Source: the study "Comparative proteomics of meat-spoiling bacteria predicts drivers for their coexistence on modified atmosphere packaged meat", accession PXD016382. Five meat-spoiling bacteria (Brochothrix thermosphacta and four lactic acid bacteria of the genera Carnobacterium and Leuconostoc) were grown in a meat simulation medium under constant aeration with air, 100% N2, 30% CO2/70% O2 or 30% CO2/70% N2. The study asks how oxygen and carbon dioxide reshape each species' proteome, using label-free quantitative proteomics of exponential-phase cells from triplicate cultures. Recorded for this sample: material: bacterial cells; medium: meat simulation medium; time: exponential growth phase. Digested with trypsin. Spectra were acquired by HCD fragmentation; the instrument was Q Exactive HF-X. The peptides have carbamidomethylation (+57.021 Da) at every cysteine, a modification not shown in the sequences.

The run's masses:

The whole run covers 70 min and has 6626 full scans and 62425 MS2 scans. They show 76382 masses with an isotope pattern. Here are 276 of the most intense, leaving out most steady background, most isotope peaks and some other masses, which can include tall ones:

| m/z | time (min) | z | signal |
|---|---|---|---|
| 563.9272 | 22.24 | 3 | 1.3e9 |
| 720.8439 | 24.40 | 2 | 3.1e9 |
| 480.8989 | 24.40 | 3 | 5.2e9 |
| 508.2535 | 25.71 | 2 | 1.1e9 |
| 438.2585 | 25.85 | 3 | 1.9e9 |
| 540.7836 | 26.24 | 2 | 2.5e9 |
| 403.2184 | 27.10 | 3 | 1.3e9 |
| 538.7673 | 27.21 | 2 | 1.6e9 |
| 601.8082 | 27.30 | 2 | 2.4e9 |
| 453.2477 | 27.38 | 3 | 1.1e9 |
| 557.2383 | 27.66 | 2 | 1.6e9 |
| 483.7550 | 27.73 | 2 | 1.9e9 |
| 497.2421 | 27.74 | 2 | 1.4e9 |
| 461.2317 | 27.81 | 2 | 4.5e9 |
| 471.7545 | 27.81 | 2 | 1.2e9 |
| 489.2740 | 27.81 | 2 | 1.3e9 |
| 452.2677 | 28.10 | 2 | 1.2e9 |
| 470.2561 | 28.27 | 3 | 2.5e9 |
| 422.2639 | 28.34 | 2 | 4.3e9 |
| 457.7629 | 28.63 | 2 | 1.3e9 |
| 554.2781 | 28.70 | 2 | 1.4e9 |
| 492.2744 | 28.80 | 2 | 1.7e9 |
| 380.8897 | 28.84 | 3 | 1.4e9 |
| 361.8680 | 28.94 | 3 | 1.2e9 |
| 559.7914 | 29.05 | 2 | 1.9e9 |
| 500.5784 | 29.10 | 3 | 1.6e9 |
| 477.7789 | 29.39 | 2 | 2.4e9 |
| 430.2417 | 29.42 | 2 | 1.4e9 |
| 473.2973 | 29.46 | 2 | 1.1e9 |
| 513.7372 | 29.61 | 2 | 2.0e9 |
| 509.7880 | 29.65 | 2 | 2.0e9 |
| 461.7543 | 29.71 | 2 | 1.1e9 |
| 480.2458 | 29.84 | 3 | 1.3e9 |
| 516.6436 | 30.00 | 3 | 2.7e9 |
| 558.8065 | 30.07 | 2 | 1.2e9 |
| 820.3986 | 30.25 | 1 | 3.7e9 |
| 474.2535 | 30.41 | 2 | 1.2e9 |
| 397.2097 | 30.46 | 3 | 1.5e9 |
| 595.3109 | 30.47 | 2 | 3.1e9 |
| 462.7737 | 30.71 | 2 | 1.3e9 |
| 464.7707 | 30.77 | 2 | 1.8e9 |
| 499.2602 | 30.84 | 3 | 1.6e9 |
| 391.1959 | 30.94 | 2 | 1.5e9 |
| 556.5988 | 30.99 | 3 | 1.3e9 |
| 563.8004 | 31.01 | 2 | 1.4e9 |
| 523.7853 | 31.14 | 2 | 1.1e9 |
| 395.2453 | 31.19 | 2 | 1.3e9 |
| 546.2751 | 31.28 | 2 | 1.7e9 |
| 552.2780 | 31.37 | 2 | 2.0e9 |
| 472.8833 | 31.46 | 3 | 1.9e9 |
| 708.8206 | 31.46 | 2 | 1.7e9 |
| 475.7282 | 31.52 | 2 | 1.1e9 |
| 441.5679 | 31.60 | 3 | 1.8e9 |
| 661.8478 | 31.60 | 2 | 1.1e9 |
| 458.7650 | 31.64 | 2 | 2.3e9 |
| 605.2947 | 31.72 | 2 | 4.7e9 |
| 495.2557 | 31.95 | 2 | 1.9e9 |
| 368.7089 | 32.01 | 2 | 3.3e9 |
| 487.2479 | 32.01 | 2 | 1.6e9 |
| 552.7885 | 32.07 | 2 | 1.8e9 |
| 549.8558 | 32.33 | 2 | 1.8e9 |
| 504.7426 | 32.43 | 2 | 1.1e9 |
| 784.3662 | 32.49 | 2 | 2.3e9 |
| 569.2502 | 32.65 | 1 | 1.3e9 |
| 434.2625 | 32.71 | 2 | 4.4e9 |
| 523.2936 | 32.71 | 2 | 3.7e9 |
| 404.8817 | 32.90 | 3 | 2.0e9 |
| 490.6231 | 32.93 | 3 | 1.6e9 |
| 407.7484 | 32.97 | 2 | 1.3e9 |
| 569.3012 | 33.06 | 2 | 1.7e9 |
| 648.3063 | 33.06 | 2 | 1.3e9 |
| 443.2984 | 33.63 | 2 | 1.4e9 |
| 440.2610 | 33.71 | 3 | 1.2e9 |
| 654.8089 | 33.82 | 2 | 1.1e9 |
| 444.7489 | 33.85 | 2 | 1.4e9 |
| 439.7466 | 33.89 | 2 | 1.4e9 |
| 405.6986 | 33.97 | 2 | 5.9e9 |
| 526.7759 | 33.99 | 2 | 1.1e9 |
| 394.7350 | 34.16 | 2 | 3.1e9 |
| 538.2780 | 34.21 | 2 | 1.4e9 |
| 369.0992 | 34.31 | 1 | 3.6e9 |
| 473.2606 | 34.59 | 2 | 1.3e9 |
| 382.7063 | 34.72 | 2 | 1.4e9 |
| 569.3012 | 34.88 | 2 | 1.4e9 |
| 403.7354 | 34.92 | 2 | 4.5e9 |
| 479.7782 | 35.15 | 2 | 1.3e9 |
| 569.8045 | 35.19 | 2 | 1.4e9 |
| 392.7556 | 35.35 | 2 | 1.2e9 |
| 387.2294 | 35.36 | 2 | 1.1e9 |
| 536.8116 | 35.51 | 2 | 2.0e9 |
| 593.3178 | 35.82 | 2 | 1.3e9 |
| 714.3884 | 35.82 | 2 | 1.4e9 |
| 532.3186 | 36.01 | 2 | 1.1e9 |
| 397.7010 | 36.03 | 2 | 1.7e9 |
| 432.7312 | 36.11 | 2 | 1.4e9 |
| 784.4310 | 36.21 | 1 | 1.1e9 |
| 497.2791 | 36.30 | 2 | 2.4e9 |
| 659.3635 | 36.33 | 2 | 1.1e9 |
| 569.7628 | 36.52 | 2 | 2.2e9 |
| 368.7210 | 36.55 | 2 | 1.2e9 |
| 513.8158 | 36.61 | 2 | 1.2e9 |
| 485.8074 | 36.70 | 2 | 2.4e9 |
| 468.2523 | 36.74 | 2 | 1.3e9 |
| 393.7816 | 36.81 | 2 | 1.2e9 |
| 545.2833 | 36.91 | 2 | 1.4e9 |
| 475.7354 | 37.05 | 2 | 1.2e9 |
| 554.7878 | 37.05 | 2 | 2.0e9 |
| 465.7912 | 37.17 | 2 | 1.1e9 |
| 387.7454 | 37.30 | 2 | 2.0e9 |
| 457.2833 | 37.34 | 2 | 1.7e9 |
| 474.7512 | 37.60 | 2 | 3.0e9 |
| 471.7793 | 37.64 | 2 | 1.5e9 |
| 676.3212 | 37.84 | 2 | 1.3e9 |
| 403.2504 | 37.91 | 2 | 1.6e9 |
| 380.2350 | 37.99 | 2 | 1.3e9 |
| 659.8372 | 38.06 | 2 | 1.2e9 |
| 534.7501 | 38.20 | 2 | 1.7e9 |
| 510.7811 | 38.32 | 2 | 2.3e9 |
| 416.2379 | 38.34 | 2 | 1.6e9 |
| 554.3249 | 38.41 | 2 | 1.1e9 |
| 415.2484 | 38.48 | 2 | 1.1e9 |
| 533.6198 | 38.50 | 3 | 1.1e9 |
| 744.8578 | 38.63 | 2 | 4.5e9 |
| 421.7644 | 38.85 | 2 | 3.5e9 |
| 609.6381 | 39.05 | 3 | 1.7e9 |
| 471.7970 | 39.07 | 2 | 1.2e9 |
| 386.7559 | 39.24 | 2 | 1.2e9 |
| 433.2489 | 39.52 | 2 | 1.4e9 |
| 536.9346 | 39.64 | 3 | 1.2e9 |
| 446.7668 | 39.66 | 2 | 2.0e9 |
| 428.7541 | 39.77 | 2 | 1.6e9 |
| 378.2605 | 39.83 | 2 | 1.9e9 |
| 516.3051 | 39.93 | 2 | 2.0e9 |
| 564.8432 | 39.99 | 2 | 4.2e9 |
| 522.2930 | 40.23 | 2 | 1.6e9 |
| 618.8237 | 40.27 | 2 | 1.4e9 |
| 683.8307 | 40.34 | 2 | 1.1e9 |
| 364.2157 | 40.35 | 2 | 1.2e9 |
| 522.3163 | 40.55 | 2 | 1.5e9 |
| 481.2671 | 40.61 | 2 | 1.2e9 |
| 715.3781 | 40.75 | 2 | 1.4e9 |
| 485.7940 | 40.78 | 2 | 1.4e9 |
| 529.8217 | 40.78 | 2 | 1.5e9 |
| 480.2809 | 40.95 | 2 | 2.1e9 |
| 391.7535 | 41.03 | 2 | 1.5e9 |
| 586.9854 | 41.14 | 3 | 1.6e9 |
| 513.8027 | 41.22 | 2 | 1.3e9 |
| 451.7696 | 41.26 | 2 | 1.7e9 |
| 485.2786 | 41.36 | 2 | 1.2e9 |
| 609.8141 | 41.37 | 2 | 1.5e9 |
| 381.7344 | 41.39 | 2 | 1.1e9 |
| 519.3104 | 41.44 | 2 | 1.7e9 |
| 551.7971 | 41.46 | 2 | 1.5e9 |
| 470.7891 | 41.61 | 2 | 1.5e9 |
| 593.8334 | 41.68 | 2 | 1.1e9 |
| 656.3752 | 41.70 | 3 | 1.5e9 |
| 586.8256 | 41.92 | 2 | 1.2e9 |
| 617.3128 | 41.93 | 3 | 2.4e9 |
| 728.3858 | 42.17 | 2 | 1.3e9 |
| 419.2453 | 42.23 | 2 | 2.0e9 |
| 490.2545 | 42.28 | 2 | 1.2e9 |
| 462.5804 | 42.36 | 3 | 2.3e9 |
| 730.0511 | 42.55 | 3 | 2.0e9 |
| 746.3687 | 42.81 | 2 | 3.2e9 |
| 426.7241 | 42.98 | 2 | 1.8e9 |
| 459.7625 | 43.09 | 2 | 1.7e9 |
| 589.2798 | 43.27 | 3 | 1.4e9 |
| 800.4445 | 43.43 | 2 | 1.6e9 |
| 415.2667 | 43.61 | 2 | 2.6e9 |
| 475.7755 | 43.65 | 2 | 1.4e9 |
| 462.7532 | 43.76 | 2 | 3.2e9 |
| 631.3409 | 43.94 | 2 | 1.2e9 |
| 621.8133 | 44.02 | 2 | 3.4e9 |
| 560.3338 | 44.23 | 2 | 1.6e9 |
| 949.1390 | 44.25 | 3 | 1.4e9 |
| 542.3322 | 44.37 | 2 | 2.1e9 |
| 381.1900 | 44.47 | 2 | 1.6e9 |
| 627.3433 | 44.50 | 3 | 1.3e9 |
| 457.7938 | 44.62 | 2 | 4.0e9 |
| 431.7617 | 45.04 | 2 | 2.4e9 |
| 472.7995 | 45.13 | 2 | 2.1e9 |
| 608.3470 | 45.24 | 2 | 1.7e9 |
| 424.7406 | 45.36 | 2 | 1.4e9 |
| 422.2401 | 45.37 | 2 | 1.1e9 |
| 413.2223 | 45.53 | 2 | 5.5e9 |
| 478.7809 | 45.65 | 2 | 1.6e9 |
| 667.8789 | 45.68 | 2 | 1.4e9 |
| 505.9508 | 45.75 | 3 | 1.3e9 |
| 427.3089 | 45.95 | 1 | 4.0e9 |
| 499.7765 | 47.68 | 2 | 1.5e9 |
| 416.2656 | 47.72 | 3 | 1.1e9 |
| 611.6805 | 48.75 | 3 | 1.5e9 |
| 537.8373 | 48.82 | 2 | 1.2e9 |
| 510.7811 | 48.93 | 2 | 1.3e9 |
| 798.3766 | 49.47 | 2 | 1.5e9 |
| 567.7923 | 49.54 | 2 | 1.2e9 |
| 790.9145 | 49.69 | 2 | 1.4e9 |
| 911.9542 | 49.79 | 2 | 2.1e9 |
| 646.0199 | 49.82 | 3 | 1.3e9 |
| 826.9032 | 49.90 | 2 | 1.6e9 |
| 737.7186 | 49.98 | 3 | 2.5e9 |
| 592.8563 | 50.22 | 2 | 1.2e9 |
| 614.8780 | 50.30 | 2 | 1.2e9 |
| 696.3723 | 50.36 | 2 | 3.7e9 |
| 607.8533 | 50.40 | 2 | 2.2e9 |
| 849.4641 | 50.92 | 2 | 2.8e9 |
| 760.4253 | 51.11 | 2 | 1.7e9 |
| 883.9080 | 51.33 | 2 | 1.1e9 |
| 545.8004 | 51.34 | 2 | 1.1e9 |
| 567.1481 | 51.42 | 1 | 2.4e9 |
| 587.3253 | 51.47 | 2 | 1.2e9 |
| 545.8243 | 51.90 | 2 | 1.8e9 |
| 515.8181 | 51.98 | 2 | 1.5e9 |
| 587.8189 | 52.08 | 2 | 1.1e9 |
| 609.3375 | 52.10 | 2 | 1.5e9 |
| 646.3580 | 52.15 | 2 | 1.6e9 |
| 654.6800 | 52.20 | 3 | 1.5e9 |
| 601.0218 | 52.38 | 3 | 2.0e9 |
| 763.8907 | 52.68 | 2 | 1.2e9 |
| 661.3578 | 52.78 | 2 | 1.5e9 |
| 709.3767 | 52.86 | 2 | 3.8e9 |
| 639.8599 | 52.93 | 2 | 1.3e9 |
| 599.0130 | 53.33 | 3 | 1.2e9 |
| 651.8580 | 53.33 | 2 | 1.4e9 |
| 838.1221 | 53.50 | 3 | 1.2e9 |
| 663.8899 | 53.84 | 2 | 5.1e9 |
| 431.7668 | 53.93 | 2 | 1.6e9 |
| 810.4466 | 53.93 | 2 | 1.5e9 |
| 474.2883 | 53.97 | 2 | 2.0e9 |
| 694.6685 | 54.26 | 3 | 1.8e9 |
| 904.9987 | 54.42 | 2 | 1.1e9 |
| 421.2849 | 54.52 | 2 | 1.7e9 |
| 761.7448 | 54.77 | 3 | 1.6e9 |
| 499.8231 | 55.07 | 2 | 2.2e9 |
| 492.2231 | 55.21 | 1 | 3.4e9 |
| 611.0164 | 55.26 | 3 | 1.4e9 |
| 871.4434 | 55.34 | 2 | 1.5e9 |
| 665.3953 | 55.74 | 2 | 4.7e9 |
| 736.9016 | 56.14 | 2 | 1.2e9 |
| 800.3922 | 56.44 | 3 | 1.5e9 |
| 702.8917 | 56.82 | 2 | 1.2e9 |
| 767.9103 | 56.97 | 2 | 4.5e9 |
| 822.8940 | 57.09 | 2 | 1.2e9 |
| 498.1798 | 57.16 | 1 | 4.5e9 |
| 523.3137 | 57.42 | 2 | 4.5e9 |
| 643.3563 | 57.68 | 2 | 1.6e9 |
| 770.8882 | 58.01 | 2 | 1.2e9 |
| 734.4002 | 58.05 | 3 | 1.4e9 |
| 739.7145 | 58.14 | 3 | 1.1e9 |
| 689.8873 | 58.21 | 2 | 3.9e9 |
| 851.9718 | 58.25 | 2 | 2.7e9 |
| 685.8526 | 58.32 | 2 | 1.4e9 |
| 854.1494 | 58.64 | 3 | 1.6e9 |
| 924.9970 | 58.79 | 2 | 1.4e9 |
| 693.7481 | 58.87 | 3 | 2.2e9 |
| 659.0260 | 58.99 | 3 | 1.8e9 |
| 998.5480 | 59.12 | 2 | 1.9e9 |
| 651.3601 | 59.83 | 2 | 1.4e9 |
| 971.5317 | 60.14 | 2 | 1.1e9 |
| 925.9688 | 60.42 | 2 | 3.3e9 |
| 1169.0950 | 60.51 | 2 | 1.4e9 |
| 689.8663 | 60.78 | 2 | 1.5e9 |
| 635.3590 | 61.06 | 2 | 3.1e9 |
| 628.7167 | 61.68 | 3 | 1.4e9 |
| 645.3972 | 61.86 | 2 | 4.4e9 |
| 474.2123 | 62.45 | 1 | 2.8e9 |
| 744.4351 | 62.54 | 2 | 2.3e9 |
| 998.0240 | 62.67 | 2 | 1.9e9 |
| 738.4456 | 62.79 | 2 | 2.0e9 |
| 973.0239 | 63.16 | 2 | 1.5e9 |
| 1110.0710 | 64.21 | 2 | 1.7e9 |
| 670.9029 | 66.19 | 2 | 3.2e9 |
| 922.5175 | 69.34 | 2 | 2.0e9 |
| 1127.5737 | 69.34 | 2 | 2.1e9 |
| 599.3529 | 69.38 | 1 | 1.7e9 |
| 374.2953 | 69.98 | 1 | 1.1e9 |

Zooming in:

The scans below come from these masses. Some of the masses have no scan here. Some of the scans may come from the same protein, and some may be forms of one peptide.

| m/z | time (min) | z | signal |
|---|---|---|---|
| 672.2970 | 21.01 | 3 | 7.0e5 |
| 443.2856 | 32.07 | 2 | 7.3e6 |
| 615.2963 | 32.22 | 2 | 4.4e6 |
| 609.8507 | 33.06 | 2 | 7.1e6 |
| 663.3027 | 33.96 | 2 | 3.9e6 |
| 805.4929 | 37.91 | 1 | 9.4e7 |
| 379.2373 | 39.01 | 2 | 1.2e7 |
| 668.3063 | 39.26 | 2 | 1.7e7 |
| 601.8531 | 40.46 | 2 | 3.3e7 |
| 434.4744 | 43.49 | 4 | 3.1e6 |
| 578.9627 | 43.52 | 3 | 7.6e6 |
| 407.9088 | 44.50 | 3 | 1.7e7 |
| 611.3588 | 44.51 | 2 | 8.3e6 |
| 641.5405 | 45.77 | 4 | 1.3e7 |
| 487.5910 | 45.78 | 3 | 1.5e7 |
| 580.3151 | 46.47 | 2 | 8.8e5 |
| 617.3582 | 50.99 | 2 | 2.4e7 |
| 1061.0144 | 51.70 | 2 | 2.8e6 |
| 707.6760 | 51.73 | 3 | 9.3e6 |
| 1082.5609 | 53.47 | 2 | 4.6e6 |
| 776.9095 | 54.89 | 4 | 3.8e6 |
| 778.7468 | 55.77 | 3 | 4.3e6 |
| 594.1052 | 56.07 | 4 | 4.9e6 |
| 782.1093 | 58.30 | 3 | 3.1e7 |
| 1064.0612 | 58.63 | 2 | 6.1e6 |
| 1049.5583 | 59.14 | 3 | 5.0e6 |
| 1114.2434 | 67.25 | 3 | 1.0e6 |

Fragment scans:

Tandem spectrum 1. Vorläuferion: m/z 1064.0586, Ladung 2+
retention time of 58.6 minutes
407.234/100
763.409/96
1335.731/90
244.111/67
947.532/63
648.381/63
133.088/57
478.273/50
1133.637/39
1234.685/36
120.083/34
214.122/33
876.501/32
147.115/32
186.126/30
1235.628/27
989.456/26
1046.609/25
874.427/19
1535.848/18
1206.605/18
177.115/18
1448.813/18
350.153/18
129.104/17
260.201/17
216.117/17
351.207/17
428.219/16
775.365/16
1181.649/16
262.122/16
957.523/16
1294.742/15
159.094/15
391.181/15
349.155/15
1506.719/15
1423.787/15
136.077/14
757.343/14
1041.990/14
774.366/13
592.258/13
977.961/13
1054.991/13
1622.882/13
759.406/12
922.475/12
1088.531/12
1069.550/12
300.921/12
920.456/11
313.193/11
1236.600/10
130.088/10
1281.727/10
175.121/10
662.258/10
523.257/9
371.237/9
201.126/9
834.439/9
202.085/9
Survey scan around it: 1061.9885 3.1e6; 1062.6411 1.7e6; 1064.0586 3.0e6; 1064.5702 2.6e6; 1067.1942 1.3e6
What it could be:
1) GWFNSSITTGVAINGKSPYK | almost certain, 99%
Ion assignments: 147.115 y1, 407.234 y3, 1133.637 y11, 1234.685 y12, 1335.731 y13, 1448.813 y14, 1535.848 y15, 1622.882 y16, 244.111 b2, 391.181 b3, 592.258 b5, 129.104 y1-H2O, 130.088 y1-NH3, 759.406 y15-H2O(2+), 662.258 b6-NH3, 774.366 b7-H2O, 216.117 a2, 349.155 internal-FNS, 120.083 F immonium, 136.077 Y immonium, 159.094 W immonium

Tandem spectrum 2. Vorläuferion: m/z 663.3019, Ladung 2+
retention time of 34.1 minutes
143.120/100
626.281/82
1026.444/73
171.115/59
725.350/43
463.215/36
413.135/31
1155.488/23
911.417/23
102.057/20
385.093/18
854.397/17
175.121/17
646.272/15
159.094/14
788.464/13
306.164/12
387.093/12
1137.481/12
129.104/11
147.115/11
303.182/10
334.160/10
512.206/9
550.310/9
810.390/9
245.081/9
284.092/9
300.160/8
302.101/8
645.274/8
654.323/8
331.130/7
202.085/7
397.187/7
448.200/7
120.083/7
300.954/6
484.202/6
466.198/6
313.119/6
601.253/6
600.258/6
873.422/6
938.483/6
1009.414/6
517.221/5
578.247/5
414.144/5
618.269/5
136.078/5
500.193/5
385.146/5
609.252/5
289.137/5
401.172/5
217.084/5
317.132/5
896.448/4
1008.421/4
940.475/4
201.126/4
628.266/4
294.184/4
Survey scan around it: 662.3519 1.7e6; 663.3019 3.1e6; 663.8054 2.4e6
What it could be:
1) GLEN[+0.9840]GEVYCQR | almost certain, 99%
Ion assignments: 175.121 y1, 303.182 y2, 463.215 y3, 626.281 y4, 725.350 y5, 854.397 y6, 911.417 y7, 1026.444 y8, 1155.488 y9, 578.247 y9(2+), 171.115 b2, 300.160 b3, 601.253 b6, 609.252 y4-NH3, 1009.414 y8-NH3, 1137.481 y9-H2O, 143.120 a2, 217.084 internal-EN[+0.9840]-CO, 245.081 internal-EN[+0.9840], 284.092 internal-EN[+0.9840]G-H2O, 302.101 internal-EN[+0.9840]G, 401.172 internal-N[+0.9840]GEV, 102.057 E immonium, 136.078 Y immonium

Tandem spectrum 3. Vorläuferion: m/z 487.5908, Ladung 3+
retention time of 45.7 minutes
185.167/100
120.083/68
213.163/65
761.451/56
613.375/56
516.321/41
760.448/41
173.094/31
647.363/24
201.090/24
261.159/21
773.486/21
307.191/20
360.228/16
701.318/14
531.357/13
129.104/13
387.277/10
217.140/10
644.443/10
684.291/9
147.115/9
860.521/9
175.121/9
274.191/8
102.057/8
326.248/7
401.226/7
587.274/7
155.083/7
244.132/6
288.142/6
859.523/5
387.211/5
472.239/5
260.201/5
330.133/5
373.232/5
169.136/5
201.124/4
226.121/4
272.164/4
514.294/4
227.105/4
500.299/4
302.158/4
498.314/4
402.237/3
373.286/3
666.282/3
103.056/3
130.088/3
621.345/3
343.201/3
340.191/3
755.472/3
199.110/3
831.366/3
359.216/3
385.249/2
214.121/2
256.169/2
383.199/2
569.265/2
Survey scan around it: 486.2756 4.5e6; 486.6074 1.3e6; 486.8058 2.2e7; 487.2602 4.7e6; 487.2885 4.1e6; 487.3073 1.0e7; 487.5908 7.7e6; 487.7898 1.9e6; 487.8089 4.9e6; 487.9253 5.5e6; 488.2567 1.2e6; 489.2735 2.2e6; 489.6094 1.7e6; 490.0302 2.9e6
What it could be:
1) KDEVDNFPELVR | almost certain, 99%
Ion assignments: 175.121 y1, 274.191 y2, 387.277 y3, 516.321 y4, 613.375 y5, 307.191 y5(2+), 760.448 y6, 244.132 b2, 587.274 b5, 701.318 b6, 498.314 y4-H2O, 226.121 b2-H2O, 227.105 b2-NH3, 569.265 b5-H2O, 684.291 b6-NH3, 831.366 b7-NH3, 340.191 internal-PEL, 102.057 E immonium, 120.083 F immonium
Probably co-isolated: AEEISALIK [z=2] - 147.115 y1, 201.090 b2, 260.201 y2, 330.133 b3, 373.286 y3, 531.357 y5, 644.443 y6, 773.486 y7

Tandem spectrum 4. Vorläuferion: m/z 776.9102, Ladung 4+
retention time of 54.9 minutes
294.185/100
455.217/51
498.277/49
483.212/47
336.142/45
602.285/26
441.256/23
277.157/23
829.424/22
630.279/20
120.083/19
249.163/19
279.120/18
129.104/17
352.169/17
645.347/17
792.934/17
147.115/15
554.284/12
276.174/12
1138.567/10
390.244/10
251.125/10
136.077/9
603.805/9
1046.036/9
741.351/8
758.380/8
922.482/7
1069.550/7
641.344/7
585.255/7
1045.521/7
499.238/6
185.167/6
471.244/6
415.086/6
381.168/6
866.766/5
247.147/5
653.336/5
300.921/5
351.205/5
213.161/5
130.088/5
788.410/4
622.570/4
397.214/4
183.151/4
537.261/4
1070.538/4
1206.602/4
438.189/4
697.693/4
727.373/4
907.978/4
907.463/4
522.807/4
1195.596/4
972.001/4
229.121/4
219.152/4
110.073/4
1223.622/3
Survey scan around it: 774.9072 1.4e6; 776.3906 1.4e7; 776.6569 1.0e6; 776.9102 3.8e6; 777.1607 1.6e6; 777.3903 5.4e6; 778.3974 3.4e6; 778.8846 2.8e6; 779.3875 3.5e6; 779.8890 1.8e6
What it could be:
1) IYLVEPLGEFENDPNLTDKKFPGNPTR as its M+1 isotope | highly likely, 90%
Ion assignments: 276.174 y2, 641.344 y6, 788.410 y7, 522.807 y9(2+), 792.934 y14(2+), 907.463 y16(2+), 972.001 y17(2+), 1045.521 y18(2+), 1138.567 y20(2+), 829.424 y22(3+), 277.157 b2, 390.244 b3, 1223.622 b21-NH3(2+), 249.163 a2, 120.083 F immonium, 136.077 Y immonium

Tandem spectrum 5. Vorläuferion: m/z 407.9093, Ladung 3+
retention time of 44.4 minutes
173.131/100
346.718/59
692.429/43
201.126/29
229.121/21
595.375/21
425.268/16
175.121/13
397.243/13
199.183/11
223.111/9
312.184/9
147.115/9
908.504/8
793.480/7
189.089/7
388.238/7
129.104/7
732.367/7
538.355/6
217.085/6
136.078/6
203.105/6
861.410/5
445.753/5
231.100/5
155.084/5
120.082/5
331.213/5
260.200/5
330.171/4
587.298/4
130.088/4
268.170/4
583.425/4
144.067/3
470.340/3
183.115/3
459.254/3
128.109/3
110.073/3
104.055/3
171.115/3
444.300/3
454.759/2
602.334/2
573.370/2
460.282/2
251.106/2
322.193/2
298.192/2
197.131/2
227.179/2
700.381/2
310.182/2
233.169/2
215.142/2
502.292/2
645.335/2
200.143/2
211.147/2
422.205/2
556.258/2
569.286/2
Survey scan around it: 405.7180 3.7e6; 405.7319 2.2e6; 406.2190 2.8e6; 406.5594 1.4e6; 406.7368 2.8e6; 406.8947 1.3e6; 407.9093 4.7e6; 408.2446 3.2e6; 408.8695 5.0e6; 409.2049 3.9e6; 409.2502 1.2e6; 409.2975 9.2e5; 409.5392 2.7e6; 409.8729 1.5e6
What it could be:
1) SLIDTPGIIHR | almost certain, 99%
Ion assignments: 175.121 y1, 312.184 y2, 425.268 y3, 538.355 y4, 595.375 y5, 298.192 y5(2+), 692.429 y6, 346.718 y6(2+), 793.480 y7, 397.243 y7(2+), 908.504 y8, 454.759 y8(2+), 201.126 b2, 388.238 y7-H2O(2+), 445.753 y8-H2O(2+), 502.292 y9-H2O(2+), 183.115 b2-H2O, 173.131 a2, 155.084 internal-PG, 171.115 internal-GI, 189.089 internal-DT-CO, 199.183 internal-LI-CO, 217.085 internal-DT, 227.179 internal-LI, 229.121 internal-ID, 268.170 internal-PGI, 330.171 internal-IDT, 110.073 H immonium

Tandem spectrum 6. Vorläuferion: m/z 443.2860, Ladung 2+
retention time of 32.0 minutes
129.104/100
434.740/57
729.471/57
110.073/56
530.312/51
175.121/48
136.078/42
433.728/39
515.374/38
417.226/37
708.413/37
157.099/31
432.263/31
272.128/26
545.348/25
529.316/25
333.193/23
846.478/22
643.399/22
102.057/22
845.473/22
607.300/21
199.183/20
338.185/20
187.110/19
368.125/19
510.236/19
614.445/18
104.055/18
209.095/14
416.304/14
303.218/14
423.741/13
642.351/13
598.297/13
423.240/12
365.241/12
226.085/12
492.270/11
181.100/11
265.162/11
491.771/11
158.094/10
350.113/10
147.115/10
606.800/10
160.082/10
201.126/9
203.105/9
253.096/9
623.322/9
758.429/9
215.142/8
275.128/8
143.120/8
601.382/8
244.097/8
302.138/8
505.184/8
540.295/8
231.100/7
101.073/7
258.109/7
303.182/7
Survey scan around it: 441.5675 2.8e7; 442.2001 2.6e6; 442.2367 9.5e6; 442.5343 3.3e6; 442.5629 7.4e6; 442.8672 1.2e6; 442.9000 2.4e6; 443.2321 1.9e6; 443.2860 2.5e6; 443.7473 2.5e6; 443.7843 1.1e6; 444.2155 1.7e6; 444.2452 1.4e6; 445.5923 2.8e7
What it could be:
1) GVDVVIRK | almost certain, 99%
Ion assignments: 147.115 y1, 303.218 y2, 416.304 y3, 515.374 y4, 614.445 y5, 729.471 y6, 365.241 y6(2+), 157.099 b2, 272.128 b3, 129.104 a2
Probably co-isolated: QDILNQR [z=2] - 175.121 y1, 244.097 b2, 303.182 y2, 417.226 y3, 530.312 y4, 643.399 y5, 758.429 y6

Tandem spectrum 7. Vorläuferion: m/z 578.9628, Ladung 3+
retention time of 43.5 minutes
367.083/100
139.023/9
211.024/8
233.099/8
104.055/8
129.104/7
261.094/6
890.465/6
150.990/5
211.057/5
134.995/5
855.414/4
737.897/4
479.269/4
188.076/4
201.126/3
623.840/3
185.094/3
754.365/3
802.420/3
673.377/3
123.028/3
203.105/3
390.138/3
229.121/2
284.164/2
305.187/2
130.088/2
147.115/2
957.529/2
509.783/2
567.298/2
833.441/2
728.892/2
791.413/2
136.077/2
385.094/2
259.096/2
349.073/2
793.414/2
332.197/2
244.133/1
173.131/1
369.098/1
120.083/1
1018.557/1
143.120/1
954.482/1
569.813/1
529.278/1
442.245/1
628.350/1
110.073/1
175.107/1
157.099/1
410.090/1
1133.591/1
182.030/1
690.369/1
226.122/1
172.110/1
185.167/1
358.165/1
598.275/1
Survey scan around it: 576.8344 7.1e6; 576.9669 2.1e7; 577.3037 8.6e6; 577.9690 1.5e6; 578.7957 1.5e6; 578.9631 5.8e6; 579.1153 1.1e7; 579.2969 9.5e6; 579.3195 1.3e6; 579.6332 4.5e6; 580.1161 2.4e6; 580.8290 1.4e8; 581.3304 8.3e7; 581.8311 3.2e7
What it could be:
1) MEEVLDKGPFFHGTK | almost certain, 99%
Ion assignments: 147.115 y1, 305.187 y3, 442.245 y4, 833.441 y7, 890.465 y8, 1018.557 y9, 509.783 y9(2+), 1133.591 y10, 567.298 y10(2+), 623.840 y11(2+), 673.377 y12(2+), 737.897 y13(2+), 802.420 y14(2+), 261.094 b2, 390.138 b3, 129.104 y1-H2O, 130.088 y1-NH3, 728.892 y13-H2O(2+), 793.414 y14-H2O(2+), 233.099 a2, 358.165 internal-EEV, 104.055 M immonium, 110.073 H immonium, 120.083 F immonium

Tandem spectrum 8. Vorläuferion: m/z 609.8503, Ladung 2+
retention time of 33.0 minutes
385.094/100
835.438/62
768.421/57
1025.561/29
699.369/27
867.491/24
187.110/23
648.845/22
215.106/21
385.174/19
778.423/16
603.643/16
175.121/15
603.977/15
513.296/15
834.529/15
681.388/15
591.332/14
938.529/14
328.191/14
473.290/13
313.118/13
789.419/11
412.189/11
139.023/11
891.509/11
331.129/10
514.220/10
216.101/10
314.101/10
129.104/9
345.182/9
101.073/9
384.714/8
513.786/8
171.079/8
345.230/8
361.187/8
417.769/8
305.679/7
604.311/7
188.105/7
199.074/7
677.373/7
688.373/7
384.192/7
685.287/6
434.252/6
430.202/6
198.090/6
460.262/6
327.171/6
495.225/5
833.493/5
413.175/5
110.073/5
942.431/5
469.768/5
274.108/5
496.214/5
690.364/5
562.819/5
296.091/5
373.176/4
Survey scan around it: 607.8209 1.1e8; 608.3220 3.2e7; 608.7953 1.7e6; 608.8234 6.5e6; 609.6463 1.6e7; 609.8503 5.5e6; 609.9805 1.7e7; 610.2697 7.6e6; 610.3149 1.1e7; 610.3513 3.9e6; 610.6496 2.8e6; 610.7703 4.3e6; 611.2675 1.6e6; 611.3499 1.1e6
What it could be:
1) DVILTSAM[+15.9949]KPK | highly likely, 90%
Ion assignments: 677.373 y6, 778.423 y7, 891.509 y8, 215.106 b2, 328.191 b3, 129.104 y1-H2O, 187.110 a2

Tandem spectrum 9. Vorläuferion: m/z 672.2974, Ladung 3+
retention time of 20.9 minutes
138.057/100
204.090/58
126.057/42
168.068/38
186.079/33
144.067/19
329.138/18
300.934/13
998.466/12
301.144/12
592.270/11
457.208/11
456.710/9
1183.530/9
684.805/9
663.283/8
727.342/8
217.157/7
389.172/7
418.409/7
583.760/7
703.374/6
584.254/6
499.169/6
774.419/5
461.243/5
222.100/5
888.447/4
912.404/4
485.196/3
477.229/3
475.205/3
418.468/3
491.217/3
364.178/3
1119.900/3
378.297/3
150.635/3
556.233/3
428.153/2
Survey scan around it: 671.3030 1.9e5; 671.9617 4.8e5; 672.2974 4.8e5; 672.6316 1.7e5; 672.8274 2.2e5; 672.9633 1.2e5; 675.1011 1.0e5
What it could be: unidentified

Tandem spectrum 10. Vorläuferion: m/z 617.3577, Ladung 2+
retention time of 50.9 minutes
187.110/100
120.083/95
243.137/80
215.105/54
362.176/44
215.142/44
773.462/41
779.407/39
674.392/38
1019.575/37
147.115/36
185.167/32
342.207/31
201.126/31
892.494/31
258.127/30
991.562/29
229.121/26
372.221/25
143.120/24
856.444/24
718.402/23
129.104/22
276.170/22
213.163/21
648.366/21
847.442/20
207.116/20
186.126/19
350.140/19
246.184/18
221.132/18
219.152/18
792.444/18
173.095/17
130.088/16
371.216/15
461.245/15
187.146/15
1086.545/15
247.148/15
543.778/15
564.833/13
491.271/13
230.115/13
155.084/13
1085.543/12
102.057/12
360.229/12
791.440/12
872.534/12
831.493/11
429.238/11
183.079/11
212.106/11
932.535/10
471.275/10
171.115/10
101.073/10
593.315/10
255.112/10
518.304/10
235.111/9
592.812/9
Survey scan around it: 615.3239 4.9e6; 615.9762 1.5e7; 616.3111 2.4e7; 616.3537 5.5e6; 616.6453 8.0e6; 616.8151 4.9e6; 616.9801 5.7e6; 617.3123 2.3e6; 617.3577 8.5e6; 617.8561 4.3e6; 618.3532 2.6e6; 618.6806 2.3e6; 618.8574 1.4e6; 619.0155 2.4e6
What it could be:
1) DVFVVGVTNVGK | highly likely, 90%
Ion assignments: 147.115 y1, 518.304 y5, 674.392 y7, 773.462 y8, 872.534 y9, 215.105 b2, 362.176 b3, 461.245 b4, 129.104 y1-H2O, 130.088 y1-NH3, 186.126 y2-H2O, 187.110 a2, 120.083 F immonium

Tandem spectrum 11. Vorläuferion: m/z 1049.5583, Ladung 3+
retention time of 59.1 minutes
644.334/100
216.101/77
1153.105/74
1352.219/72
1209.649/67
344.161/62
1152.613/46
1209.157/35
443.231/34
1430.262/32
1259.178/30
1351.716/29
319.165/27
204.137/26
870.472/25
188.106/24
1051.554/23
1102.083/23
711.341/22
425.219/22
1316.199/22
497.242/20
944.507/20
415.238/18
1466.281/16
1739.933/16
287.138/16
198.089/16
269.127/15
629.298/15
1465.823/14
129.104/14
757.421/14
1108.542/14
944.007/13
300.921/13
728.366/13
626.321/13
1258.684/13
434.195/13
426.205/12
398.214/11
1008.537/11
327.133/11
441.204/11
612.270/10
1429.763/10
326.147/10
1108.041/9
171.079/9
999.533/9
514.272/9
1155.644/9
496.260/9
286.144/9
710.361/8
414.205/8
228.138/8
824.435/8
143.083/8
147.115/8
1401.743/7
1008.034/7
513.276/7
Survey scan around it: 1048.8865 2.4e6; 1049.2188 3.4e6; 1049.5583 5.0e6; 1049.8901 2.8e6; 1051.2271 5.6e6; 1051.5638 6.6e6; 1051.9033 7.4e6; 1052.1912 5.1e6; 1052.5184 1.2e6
What it could be:
1) NTAGVADVITTSQFPGTTLDRIEIPLDDGK as its M+2 isotope | almost certain, 99%
Ion assignments: 147.115 y1, 204.137 y2, 319.165 y3, 434.195 y4, 644.334 y6, 757.421 y7, 1155.644 y10, 1739.933 y16, 870.472 y16(2+), 944.007 y17(2+), 1008.034 y18(2+), 1051.554 y19(2+), 1102.083 y20(2+), 1152.613 y21(2+), 1209.157 y22(2+), 1258.684 y23(2+), 1316.199 y24(2+), 1351.716 y25(2+), 1429.763 y27(2+), 216.101 b2, 287.138 b3, 344.161 b4, 443.231 b5, 514.272 b6, 629.298 b7, 728.366 b8, 129.104 y1-H2O, 626.321 y6-H2O, 198.089 b2-H2O, 269.127 b3-H2O, 326.147 b4-H2O, 327.133 b4-NH3, 425.219 b5-H2O, 426.205 b5-NH3, 496.260 b6-H2O, 497.242 b6-NH3, 612.270 b7-NH3, 710.361 b8-H2O, 711.341 b8-NH3, 824.435 b9-NH3, 188.106 a2, 415.238 a5, 228.138 internal-AGV, 286.144 internal-VAD, 441.204 internal-PLDD, 944.507 y17(2+) iso1, 1008.537 y18(2+) iso1, 1153.105 y21(2+) iso1, 1209.649 y22(2+) iso1, 1259.178 y23(2+) iso1, 1352.219 y25(2+) iso1, 1430.262 y27(2+) iso1

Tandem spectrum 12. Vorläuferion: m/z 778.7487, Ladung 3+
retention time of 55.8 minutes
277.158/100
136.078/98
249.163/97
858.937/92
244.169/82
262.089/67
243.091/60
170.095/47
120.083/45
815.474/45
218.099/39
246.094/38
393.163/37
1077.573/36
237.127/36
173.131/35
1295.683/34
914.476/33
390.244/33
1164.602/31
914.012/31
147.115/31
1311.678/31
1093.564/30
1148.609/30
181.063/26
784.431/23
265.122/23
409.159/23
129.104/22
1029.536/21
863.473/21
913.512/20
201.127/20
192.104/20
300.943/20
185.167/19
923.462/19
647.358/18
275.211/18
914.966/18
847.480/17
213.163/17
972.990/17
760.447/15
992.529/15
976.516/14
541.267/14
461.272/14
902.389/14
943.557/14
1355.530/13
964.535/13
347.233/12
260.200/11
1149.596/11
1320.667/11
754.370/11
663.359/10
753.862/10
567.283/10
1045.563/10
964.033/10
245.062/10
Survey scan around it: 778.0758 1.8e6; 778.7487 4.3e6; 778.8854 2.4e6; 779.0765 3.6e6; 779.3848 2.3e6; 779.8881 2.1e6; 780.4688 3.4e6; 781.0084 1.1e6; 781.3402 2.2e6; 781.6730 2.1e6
What it could be:
1) IYLVEPLGEFENDPNLTDKK | highly likely, 90%
Ion assignments: 147.115 y1, 275.211 y2, 815.474 y7, 1320.667 y11, 753.862 y13(2+), 858.937 y15(2+), 923.462 y16(2+), 972.990 y17(2+), 1029.536 y18(2+), 277.158 b2, 390.244 b3, 129.104 y1-H2O, 249.163 a2, 541.267 internal-PNLTD, 120.083 F immonium, 136.078 Y immonium, 754.370 y13(2+) iso1
Probably co-isolated: NM[+15.9949]FATESIWNSIK [z=2] - 260.200 y2, 262.089 b2, 347.233 y3, 409.159 b3, 647.358 y5, 760.447 y6, 847.480 y7, 1077.573 y9, 1148.609 y10, 1295.683 y11

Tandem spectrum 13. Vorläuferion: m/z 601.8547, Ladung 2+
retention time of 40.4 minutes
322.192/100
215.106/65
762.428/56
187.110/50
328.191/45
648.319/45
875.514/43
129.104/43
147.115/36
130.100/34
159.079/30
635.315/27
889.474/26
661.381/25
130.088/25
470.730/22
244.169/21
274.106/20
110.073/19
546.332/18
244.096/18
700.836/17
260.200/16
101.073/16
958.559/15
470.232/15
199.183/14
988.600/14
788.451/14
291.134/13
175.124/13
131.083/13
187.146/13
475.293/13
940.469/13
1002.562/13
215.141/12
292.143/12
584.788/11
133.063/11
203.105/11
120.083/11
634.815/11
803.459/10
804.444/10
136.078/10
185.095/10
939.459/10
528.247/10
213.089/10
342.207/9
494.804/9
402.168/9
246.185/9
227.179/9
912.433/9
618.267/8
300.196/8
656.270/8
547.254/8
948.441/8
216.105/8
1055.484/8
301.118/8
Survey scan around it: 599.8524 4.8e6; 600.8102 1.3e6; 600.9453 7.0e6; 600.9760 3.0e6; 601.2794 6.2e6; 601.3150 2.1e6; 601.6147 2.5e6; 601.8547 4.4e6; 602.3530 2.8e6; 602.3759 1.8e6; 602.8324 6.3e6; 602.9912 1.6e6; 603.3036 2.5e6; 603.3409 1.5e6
Compared with scan 8, this peptide measures about 15.99 Da lighter. Shared peaks include scan 8's b2 and b3. Shifted by that mass: scan 8's y6 to 661.381, y7 to 762.428, y8 to 875.514.
What it could be:
1) DVILTSAMKPK | almost certain, 99%
Ion assignments: 147.115 y1, 244.169 y2, 661.381 y6, 762.428 y7, 875.514 y8, 988.600 y9, 494.804 y9(2+), 215.106 b2, 328.191 b3, 129.104 y1-H2O, 130.088 y1-NH3, 322.192 y6-H2O(2+), 187.110 a2, 300.196 a3

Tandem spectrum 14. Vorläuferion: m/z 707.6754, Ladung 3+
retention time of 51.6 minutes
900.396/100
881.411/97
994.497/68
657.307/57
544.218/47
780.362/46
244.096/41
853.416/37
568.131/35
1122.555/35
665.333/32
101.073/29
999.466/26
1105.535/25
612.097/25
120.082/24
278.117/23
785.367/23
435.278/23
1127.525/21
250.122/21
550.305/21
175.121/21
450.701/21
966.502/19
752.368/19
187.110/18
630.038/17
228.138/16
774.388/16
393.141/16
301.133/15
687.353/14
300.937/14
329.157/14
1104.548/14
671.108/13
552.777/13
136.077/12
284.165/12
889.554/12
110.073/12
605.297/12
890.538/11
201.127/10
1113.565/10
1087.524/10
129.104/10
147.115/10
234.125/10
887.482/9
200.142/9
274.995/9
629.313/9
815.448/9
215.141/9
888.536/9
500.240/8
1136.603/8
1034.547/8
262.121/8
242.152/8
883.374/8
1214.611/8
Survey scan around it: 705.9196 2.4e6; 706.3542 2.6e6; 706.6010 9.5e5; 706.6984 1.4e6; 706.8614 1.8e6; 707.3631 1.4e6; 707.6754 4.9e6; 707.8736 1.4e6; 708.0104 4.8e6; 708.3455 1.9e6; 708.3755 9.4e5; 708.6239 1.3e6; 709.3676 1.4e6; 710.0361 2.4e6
What it could be:
1) HYNEIQDVQLTDDDFLR | almost certain, 99%
Ion assignments: 175.121 y1, 435.278 y3, 550.305 y4, 665.333 y5, 780.362 y6, 881.411 y7, 994.497 y8, 1122.555 y9, 301.133 b2, 544.218 b4, 657.307 b5, 329.157 b5(2+), 785.367 b6, 900.396 b7, 450.701 b7(2+), 999.466 b8, 500.240 b8(2+), 1127.525 b9, 1104.548 y9-H2O, 1105.535 y9-NH3, 552.777 y9-H2O(2+), 883.374 b7-NH3, 629.313 a5, 200.142 internal-VQ-CO, 215.141 internal-LT, 228.138 internal-VQ, 242.152 internal-IQ, 244.096 internal-NE, 250.122 internal-YN-CO, 278.117 internal-YN, 101.073 Q immonium, 110.073 H immonium, 120.082 F immonium, 136.077 Y immonium

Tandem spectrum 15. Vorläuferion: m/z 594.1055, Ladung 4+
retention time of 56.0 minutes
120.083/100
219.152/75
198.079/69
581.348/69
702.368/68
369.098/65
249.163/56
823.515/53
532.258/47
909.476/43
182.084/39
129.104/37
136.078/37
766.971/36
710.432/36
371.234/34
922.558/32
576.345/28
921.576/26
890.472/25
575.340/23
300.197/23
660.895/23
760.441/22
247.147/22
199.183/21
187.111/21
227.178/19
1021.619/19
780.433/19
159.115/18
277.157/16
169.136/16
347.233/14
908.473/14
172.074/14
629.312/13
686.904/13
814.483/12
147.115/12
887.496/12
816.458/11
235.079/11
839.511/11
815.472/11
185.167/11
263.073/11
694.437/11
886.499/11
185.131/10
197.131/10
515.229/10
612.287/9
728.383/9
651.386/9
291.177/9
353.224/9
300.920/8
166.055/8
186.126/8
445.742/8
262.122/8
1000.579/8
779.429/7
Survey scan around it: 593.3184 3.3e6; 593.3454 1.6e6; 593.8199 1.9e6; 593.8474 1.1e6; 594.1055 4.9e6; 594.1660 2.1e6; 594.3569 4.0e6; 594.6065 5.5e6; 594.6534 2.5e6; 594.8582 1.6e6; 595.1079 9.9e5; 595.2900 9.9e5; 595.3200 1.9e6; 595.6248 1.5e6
What it could be:
1) FVGNNPVLLVGNKVDLLPHSLK | almost certain, 99%
Ion assignments: 147.115 y1, 347.233 y3, 581.348 y5, 291.177 y5(2+), 694.437 y6, 1021.619 y9, 660.895 y12(2+), 710.432 y13(2+), 766.971 y14(2+), 823.515 y15(2+), 921.576 y17(2+), 247.147 b2, 532.258 b5, 629.312 b6, 728.383 b7, 129.104 y1-H2O, 515.229 b5-NH3, 612.287 b6-NH3, 219.152 a2, 120.083 F immonium

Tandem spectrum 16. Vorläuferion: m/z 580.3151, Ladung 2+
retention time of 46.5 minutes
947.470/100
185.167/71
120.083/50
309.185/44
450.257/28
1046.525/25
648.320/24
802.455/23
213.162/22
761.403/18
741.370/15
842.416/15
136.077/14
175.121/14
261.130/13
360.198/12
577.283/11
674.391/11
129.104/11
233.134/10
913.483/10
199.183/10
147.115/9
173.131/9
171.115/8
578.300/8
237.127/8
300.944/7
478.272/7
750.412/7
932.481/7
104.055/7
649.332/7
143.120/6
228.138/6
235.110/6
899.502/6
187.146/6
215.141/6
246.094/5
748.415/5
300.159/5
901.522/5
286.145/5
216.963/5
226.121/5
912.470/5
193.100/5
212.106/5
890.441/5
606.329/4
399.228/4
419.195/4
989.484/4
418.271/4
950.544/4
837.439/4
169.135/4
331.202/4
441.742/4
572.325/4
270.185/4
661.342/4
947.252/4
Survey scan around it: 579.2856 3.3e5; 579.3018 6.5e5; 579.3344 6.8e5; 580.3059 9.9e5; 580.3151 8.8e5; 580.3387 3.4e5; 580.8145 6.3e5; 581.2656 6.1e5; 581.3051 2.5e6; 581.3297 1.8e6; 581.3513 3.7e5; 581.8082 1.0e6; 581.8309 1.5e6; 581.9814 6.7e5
What it could be:
1) IVGELASWER | almost certain, 99%
Ion assignments: 175.121 y1, 577.283 y4, 648.320 y5, 761.403 y6, 890.441 y7, 947.470 y8, 213.162 b2, 270.185 b3, 399.228 b4, 185.167 a2, 286.145 internal-VGE, 300.159 internal-GEL

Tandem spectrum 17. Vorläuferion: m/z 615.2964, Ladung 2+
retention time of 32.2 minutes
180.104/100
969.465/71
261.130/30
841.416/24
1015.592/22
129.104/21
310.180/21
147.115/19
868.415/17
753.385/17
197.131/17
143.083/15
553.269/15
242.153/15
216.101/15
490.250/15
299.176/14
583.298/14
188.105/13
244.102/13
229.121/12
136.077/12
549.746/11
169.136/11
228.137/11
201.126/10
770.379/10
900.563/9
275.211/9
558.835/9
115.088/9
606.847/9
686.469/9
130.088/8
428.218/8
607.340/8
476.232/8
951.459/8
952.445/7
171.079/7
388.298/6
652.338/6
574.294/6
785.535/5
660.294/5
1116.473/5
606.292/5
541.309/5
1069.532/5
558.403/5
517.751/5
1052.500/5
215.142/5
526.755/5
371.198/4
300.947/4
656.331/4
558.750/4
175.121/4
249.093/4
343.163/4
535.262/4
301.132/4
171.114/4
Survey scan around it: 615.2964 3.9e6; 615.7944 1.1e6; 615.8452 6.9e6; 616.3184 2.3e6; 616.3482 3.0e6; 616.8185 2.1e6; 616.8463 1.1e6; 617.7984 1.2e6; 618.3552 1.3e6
What it could be: unknown

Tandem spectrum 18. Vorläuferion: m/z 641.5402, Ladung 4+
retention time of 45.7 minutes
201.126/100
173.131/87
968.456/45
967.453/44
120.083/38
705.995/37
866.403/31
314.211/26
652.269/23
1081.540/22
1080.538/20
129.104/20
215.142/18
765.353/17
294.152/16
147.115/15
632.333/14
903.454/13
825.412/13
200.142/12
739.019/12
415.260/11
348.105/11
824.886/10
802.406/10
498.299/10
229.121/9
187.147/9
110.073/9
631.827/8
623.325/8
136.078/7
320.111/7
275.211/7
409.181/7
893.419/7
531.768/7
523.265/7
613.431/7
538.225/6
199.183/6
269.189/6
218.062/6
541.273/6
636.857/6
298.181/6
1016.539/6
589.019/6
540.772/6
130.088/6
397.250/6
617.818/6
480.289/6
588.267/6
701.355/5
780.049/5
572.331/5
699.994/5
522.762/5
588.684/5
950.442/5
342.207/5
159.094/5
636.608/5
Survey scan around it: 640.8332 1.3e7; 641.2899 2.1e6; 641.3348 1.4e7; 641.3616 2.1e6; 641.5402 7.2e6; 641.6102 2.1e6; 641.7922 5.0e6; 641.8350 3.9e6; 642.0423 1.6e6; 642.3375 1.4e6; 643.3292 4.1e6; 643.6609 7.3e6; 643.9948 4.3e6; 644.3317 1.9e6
What it could be: no peptide assigned

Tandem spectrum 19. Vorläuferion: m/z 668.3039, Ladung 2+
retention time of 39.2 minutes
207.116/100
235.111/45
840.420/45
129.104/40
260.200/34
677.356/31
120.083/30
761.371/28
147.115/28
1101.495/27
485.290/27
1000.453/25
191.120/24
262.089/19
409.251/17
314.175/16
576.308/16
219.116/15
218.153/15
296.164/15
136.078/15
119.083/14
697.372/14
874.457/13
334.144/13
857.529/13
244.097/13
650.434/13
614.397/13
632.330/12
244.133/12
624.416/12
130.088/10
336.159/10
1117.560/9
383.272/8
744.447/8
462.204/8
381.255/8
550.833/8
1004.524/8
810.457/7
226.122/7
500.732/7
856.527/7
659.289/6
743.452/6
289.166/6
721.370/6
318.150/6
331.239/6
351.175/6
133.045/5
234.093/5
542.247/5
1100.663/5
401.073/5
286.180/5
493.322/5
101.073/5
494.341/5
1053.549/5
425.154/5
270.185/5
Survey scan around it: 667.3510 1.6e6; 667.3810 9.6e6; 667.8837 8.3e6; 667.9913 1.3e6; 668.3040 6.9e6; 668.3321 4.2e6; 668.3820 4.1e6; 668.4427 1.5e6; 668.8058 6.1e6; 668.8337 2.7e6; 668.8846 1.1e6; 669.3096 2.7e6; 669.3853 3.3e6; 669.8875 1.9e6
What it could be:
1) SFTCYTSNDLK | highly likely, 90%
Ion assignments: 147.115 y1, 260.200 y2, 576.308 y5, 677.356 y6, 840.420 y7, 1000.453 y8, 500.732 y8(2+), 1101.495 y9, 235.111 b2, 336.159 b3, 129.104 y1-H2O, 130.088 y1-NH3, 542.247 y9-H2O(2+), 318.150 b3-H2O, 207.116 a2, 234.093 internal-TC-CO, 262.089 internal-TC, 425.154 internal-TCY, 120.083 F immonium, 133.045 C(cam) immonium, 136.078 Y immonium
Probably co-isolated: AFDQIEM[+15.9949]PVNR [z=2] - 219.116 b2, 289.166 y2, 334.144 b3, 462.204 b4, 485.290 y4, 632.330 y5, 761.371 y6, 874.457 y7

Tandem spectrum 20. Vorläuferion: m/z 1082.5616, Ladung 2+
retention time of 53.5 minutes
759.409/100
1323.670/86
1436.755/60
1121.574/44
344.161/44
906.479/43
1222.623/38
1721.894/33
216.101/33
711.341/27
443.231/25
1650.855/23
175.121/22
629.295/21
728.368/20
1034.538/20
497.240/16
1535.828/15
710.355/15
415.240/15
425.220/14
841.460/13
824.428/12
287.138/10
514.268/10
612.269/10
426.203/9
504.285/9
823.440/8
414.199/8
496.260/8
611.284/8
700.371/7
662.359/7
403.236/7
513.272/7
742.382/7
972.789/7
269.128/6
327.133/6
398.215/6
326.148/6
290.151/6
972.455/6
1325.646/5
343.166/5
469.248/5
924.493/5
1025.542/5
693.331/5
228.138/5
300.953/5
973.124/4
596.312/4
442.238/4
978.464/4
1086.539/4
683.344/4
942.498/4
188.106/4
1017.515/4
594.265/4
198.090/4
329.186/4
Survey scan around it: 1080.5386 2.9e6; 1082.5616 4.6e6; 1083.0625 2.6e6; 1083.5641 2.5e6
What it could be:
1) NTAGVADVITTSQFPGTTLDR | almost certain, 99%
Ion assignments: 175.121 y1, 290.151 y2, 403.236 y3, 504.285 y4, 662.359 y6, 759.409 y7, 906.479 y8, 1034.538 y9, 1121.574 y10, 1222.623 y11, 1323.670 y12, 1436.755 y13, 1535.828 y14, 1650.855 y15, 1721.894 y16, 1025.542 y20(2+), 216.101 b2, 287.138 b3, 344.161 b4, 443.231 b5, 514.268 b6, 629.295 b7, 728.368 b8, 841.460 b9, 942.498 b10, 742.382 y7-NH3, 1017.515 y9-NH3, 198.090 b2-H2O, 269.128 b3-H2O, 326.148 b4-H2O, 327.133 b4-NH3, 425.220 b5-H2O, 426.203 b5-NH3, 496.260 b6-H2O, 497.240 b6-NH3, 611.284 b7-H2O, 612.269 b7-NH3, 710.355 b8-H2O, 711.341 b8-NH3, 823.440 b9-H2O, 824.428 b9-NH3, 924.493 b10-H2O, 188.106 a2, 700.371 a8, 228.138 internal-AGV, 329.186 internal-TAGV, 343.166 internal-GVAD

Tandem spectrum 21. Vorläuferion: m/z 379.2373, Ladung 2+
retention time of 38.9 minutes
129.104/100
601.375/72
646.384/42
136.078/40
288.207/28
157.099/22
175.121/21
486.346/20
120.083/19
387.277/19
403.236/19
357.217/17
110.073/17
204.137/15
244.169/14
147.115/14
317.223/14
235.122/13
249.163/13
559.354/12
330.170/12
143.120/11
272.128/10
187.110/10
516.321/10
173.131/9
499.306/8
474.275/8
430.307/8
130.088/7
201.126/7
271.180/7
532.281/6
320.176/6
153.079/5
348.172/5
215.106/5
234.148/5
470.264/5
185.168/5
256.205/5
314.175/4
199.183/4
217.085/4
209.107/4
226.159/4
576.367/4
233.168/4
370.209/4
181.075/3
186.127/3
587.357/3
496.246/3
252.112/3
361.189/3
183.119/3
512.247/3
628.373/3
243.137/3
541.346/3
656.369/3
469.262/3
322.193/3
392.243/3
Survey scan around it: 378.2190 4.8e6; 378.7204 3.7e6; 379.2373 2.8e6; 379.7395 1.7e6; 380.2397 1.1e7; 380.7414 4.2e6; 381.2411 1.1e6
Compared with scan 6, the neutral mass is about 128.10 Da lighter. The peaks in common include that scan's b2 and b3. Shifted by that mass: that scan's y2 to 175.121 (y1 here), y3 to 288.207 (y2 here), y4 to 387.277 (y3 here), y5 to 486.346 (y4 here), y6 to 601.375 (y5 here).
What it could be:
1) GVDVVIR | almost certain, 99%
Ion assignments: 175.121 y1, 288.207 y2, 387.277 y3, 486.346 y4, 601.375 y5, 157.099 b2, 272.128 b3, 470.264 b5, 271.180 y2-NH3, 129.104 a2, 314.175 internal-VDV

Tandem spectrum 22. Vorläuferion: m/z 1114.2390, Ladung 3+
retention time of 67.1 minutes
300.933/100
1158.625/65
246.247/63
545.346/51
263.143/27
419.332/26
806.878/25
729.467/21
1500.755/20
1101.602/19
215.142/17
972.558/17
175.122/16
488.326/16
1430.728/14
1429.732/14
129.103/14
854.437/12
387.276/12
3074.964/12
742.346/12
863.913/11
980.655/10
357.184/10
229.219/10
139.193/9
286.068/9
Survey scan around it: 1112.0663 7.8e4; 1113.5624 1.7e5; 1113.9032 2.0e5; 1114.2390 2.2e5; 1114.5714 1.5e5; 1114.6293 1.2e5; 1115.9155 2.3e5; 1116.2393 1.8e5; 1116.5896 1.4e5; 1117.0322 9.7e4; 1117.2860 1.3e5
What it could be:
1) LTMLENMTEKYEELLADGVGENEAIGTVIR as its M+2 isotope | highly likely, 90%
Ion assignments: 175.122 y1, 387.276 y3, 488.326 y4, 545.346 y5, 729.467 y7, 972.558 y9, 1101.602 y10, 1158.625 y11, 1429.732 y14, 215.142 b2, 742.346 b12(2+), 806.878 b13(2+), 357.184 internal-LEN, 1430.728 y14 iso1

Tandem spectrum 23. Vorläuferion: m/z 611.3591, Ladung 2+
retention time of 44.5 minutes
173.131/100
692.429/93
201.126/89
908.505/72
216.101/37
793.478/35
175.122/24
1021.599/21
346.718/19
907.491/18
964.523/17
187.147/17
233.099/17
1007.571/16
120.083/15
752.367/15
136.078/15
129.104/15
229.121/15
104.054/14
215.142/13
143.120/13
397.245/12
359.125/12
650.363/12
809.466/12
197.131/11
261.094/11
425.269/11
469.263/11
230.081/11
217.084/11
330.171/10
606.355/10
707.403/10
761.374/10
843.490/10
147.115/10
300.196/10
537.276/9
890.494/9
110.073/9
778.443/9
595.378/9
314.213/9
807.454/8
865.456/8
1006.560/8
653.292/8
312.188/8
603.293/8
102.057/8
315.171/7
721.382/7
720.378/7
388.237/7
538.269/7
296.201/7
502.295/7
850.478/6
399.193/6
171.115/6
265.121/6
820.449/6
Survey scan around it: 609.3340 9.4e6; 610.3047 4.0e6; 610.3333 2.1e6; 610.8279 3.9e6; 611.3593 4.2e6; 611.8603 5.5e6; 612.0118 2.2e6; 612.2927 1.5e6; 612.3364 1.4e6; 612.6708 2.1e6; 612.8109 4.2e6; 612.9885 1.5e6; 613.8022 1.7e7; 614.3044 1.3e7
The same neutral mass as scan 5, in a different charge state and at about the same time. Recurring here: that scan's y2, y3, y5, y6, y6(2+), y7, y7(2+) and y8.
What it could be:
1) SLIDTPGIIHR | almost certain, 99%
Ion assignments: 175.122 y1, 312.188 y2, 425.269 y3, 595.378 y5, 692.429 y6, 346.718 y6(2+), 793.478 y7, 397.245 y7(2+), 908.505 y8, 1021.599 y9, 201.126 b2, 314.213 b3, 388.237 y7-H2O(2+), 890.494 y8-H2O, 502.295 y9-H2O(2+), 296.201 b3-H2O, 173.131 a2, 143.120 internal-GI-CO, 171.115 internal-GI, 217.084 internal-DT, 229.121 internal-ID, 330.171 internal-IDT, 110.073 H immonium
Probably co-isolated: NDEIVDTFDR [z=2] - 230.081 b2, 359.125 b3, 538.269 y4, 752.367 y6, 865.456 y7

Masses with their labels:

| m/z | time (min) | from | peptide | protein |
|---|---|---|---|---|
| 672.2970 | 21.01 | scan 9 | unknown | - |
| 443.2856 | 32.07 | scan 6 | GVDVVIRK | yqeH |
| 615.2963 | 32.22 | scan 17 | unknown | - |
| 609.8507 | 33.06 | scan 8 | DVILTSAM[+15.9949]KPK | yqeH |
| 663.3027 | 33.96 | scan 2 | GLEN[+0.9840]GEVYCQR | yqeH |
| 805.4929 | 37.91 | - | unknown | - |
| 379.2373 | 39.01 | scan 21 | GVDVVIR | yqeH |
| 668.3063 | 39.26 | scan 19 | SFTCYTSNDLK | yqeH |
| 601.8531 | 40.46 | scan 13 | DVILTSAMKPK | yqeH |
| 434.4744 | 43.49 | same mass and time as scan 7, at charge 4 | MEEVLDKGPFFHGTK | arr |
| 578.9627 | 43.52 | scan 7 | MEEVLDKGPFFHGTK | arr |
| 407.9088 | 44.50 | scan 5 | SLIDTPGIIHR | yqeH |
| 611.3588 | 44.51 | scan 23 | SLIDTPGIIHR | yqeH |
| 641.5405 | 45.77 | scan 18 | unknown | - |
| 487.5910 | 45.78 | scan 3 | KDEVDNFPELVR | yqeH |
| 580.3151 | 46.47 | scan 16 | IVGELASWER | arr |
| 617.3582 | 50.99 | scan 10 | DVFVVGVTNVGK | yqeH |
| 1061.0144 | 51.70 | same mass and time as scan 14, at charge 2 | HYNEIQDVQLTDDDFLR | yqeH |
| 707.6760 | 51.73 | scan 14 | HYNEIQDVQLTDDDFLR | yqeH |
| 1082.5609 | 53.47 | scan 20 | NTAGVADVITTSQFPGTTLDR | yqeH |
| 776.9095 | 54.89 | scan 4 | IYLVEPLGEFENDPNLTDKKFPGNPTR as its M+1 isotope | arr |
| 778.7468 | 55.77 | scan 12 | IYLVEPLGEFENDPNLTDKK | arr |
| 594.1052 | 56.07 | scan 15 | FVGNNPVLLVGNKVDLLPHSLK | yqeH |
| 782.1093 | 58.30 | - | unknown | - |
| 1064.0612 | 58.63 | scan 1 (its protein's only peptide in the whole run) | GWFNSSITTGVAINGKSPYK | ileS (rests on one peptide) |
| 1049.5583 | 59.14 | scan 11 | NTAGVADVITTSQFPGTTLDRIEIPLDDGK as its M+2 isotope | yqeH |
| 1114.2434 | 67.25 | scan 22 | LTMLENMTEKYEELLADGVGENEAIGTVIR as its M+2 isotope | Permease prefix domain 1-containing protein (A0AAW9K6X4) |

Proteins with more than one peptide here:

- Scans 2, 3, 5, 6, 8, 10, 11, 13, 14, 15, 19, 20, 21 and 23: 12 peptides of Ribosome biogenesis GTPase YqeH (yqeH, A0AAW9JXT8). These scans cover residues 40-50, 56-72, 104-125, 146-156, 173-184, 194-234, 285-295, 321-332 and 367-374 of its 377 residues.
- Scans 4, 7, 12 and 16: 4 peptides of NAD(+)--rifampin ADP-ribosyltransferase (arr, A0AAW9K1A3). These scans cover residues 1-15, 66-92 and 102-111 of its 137 residues.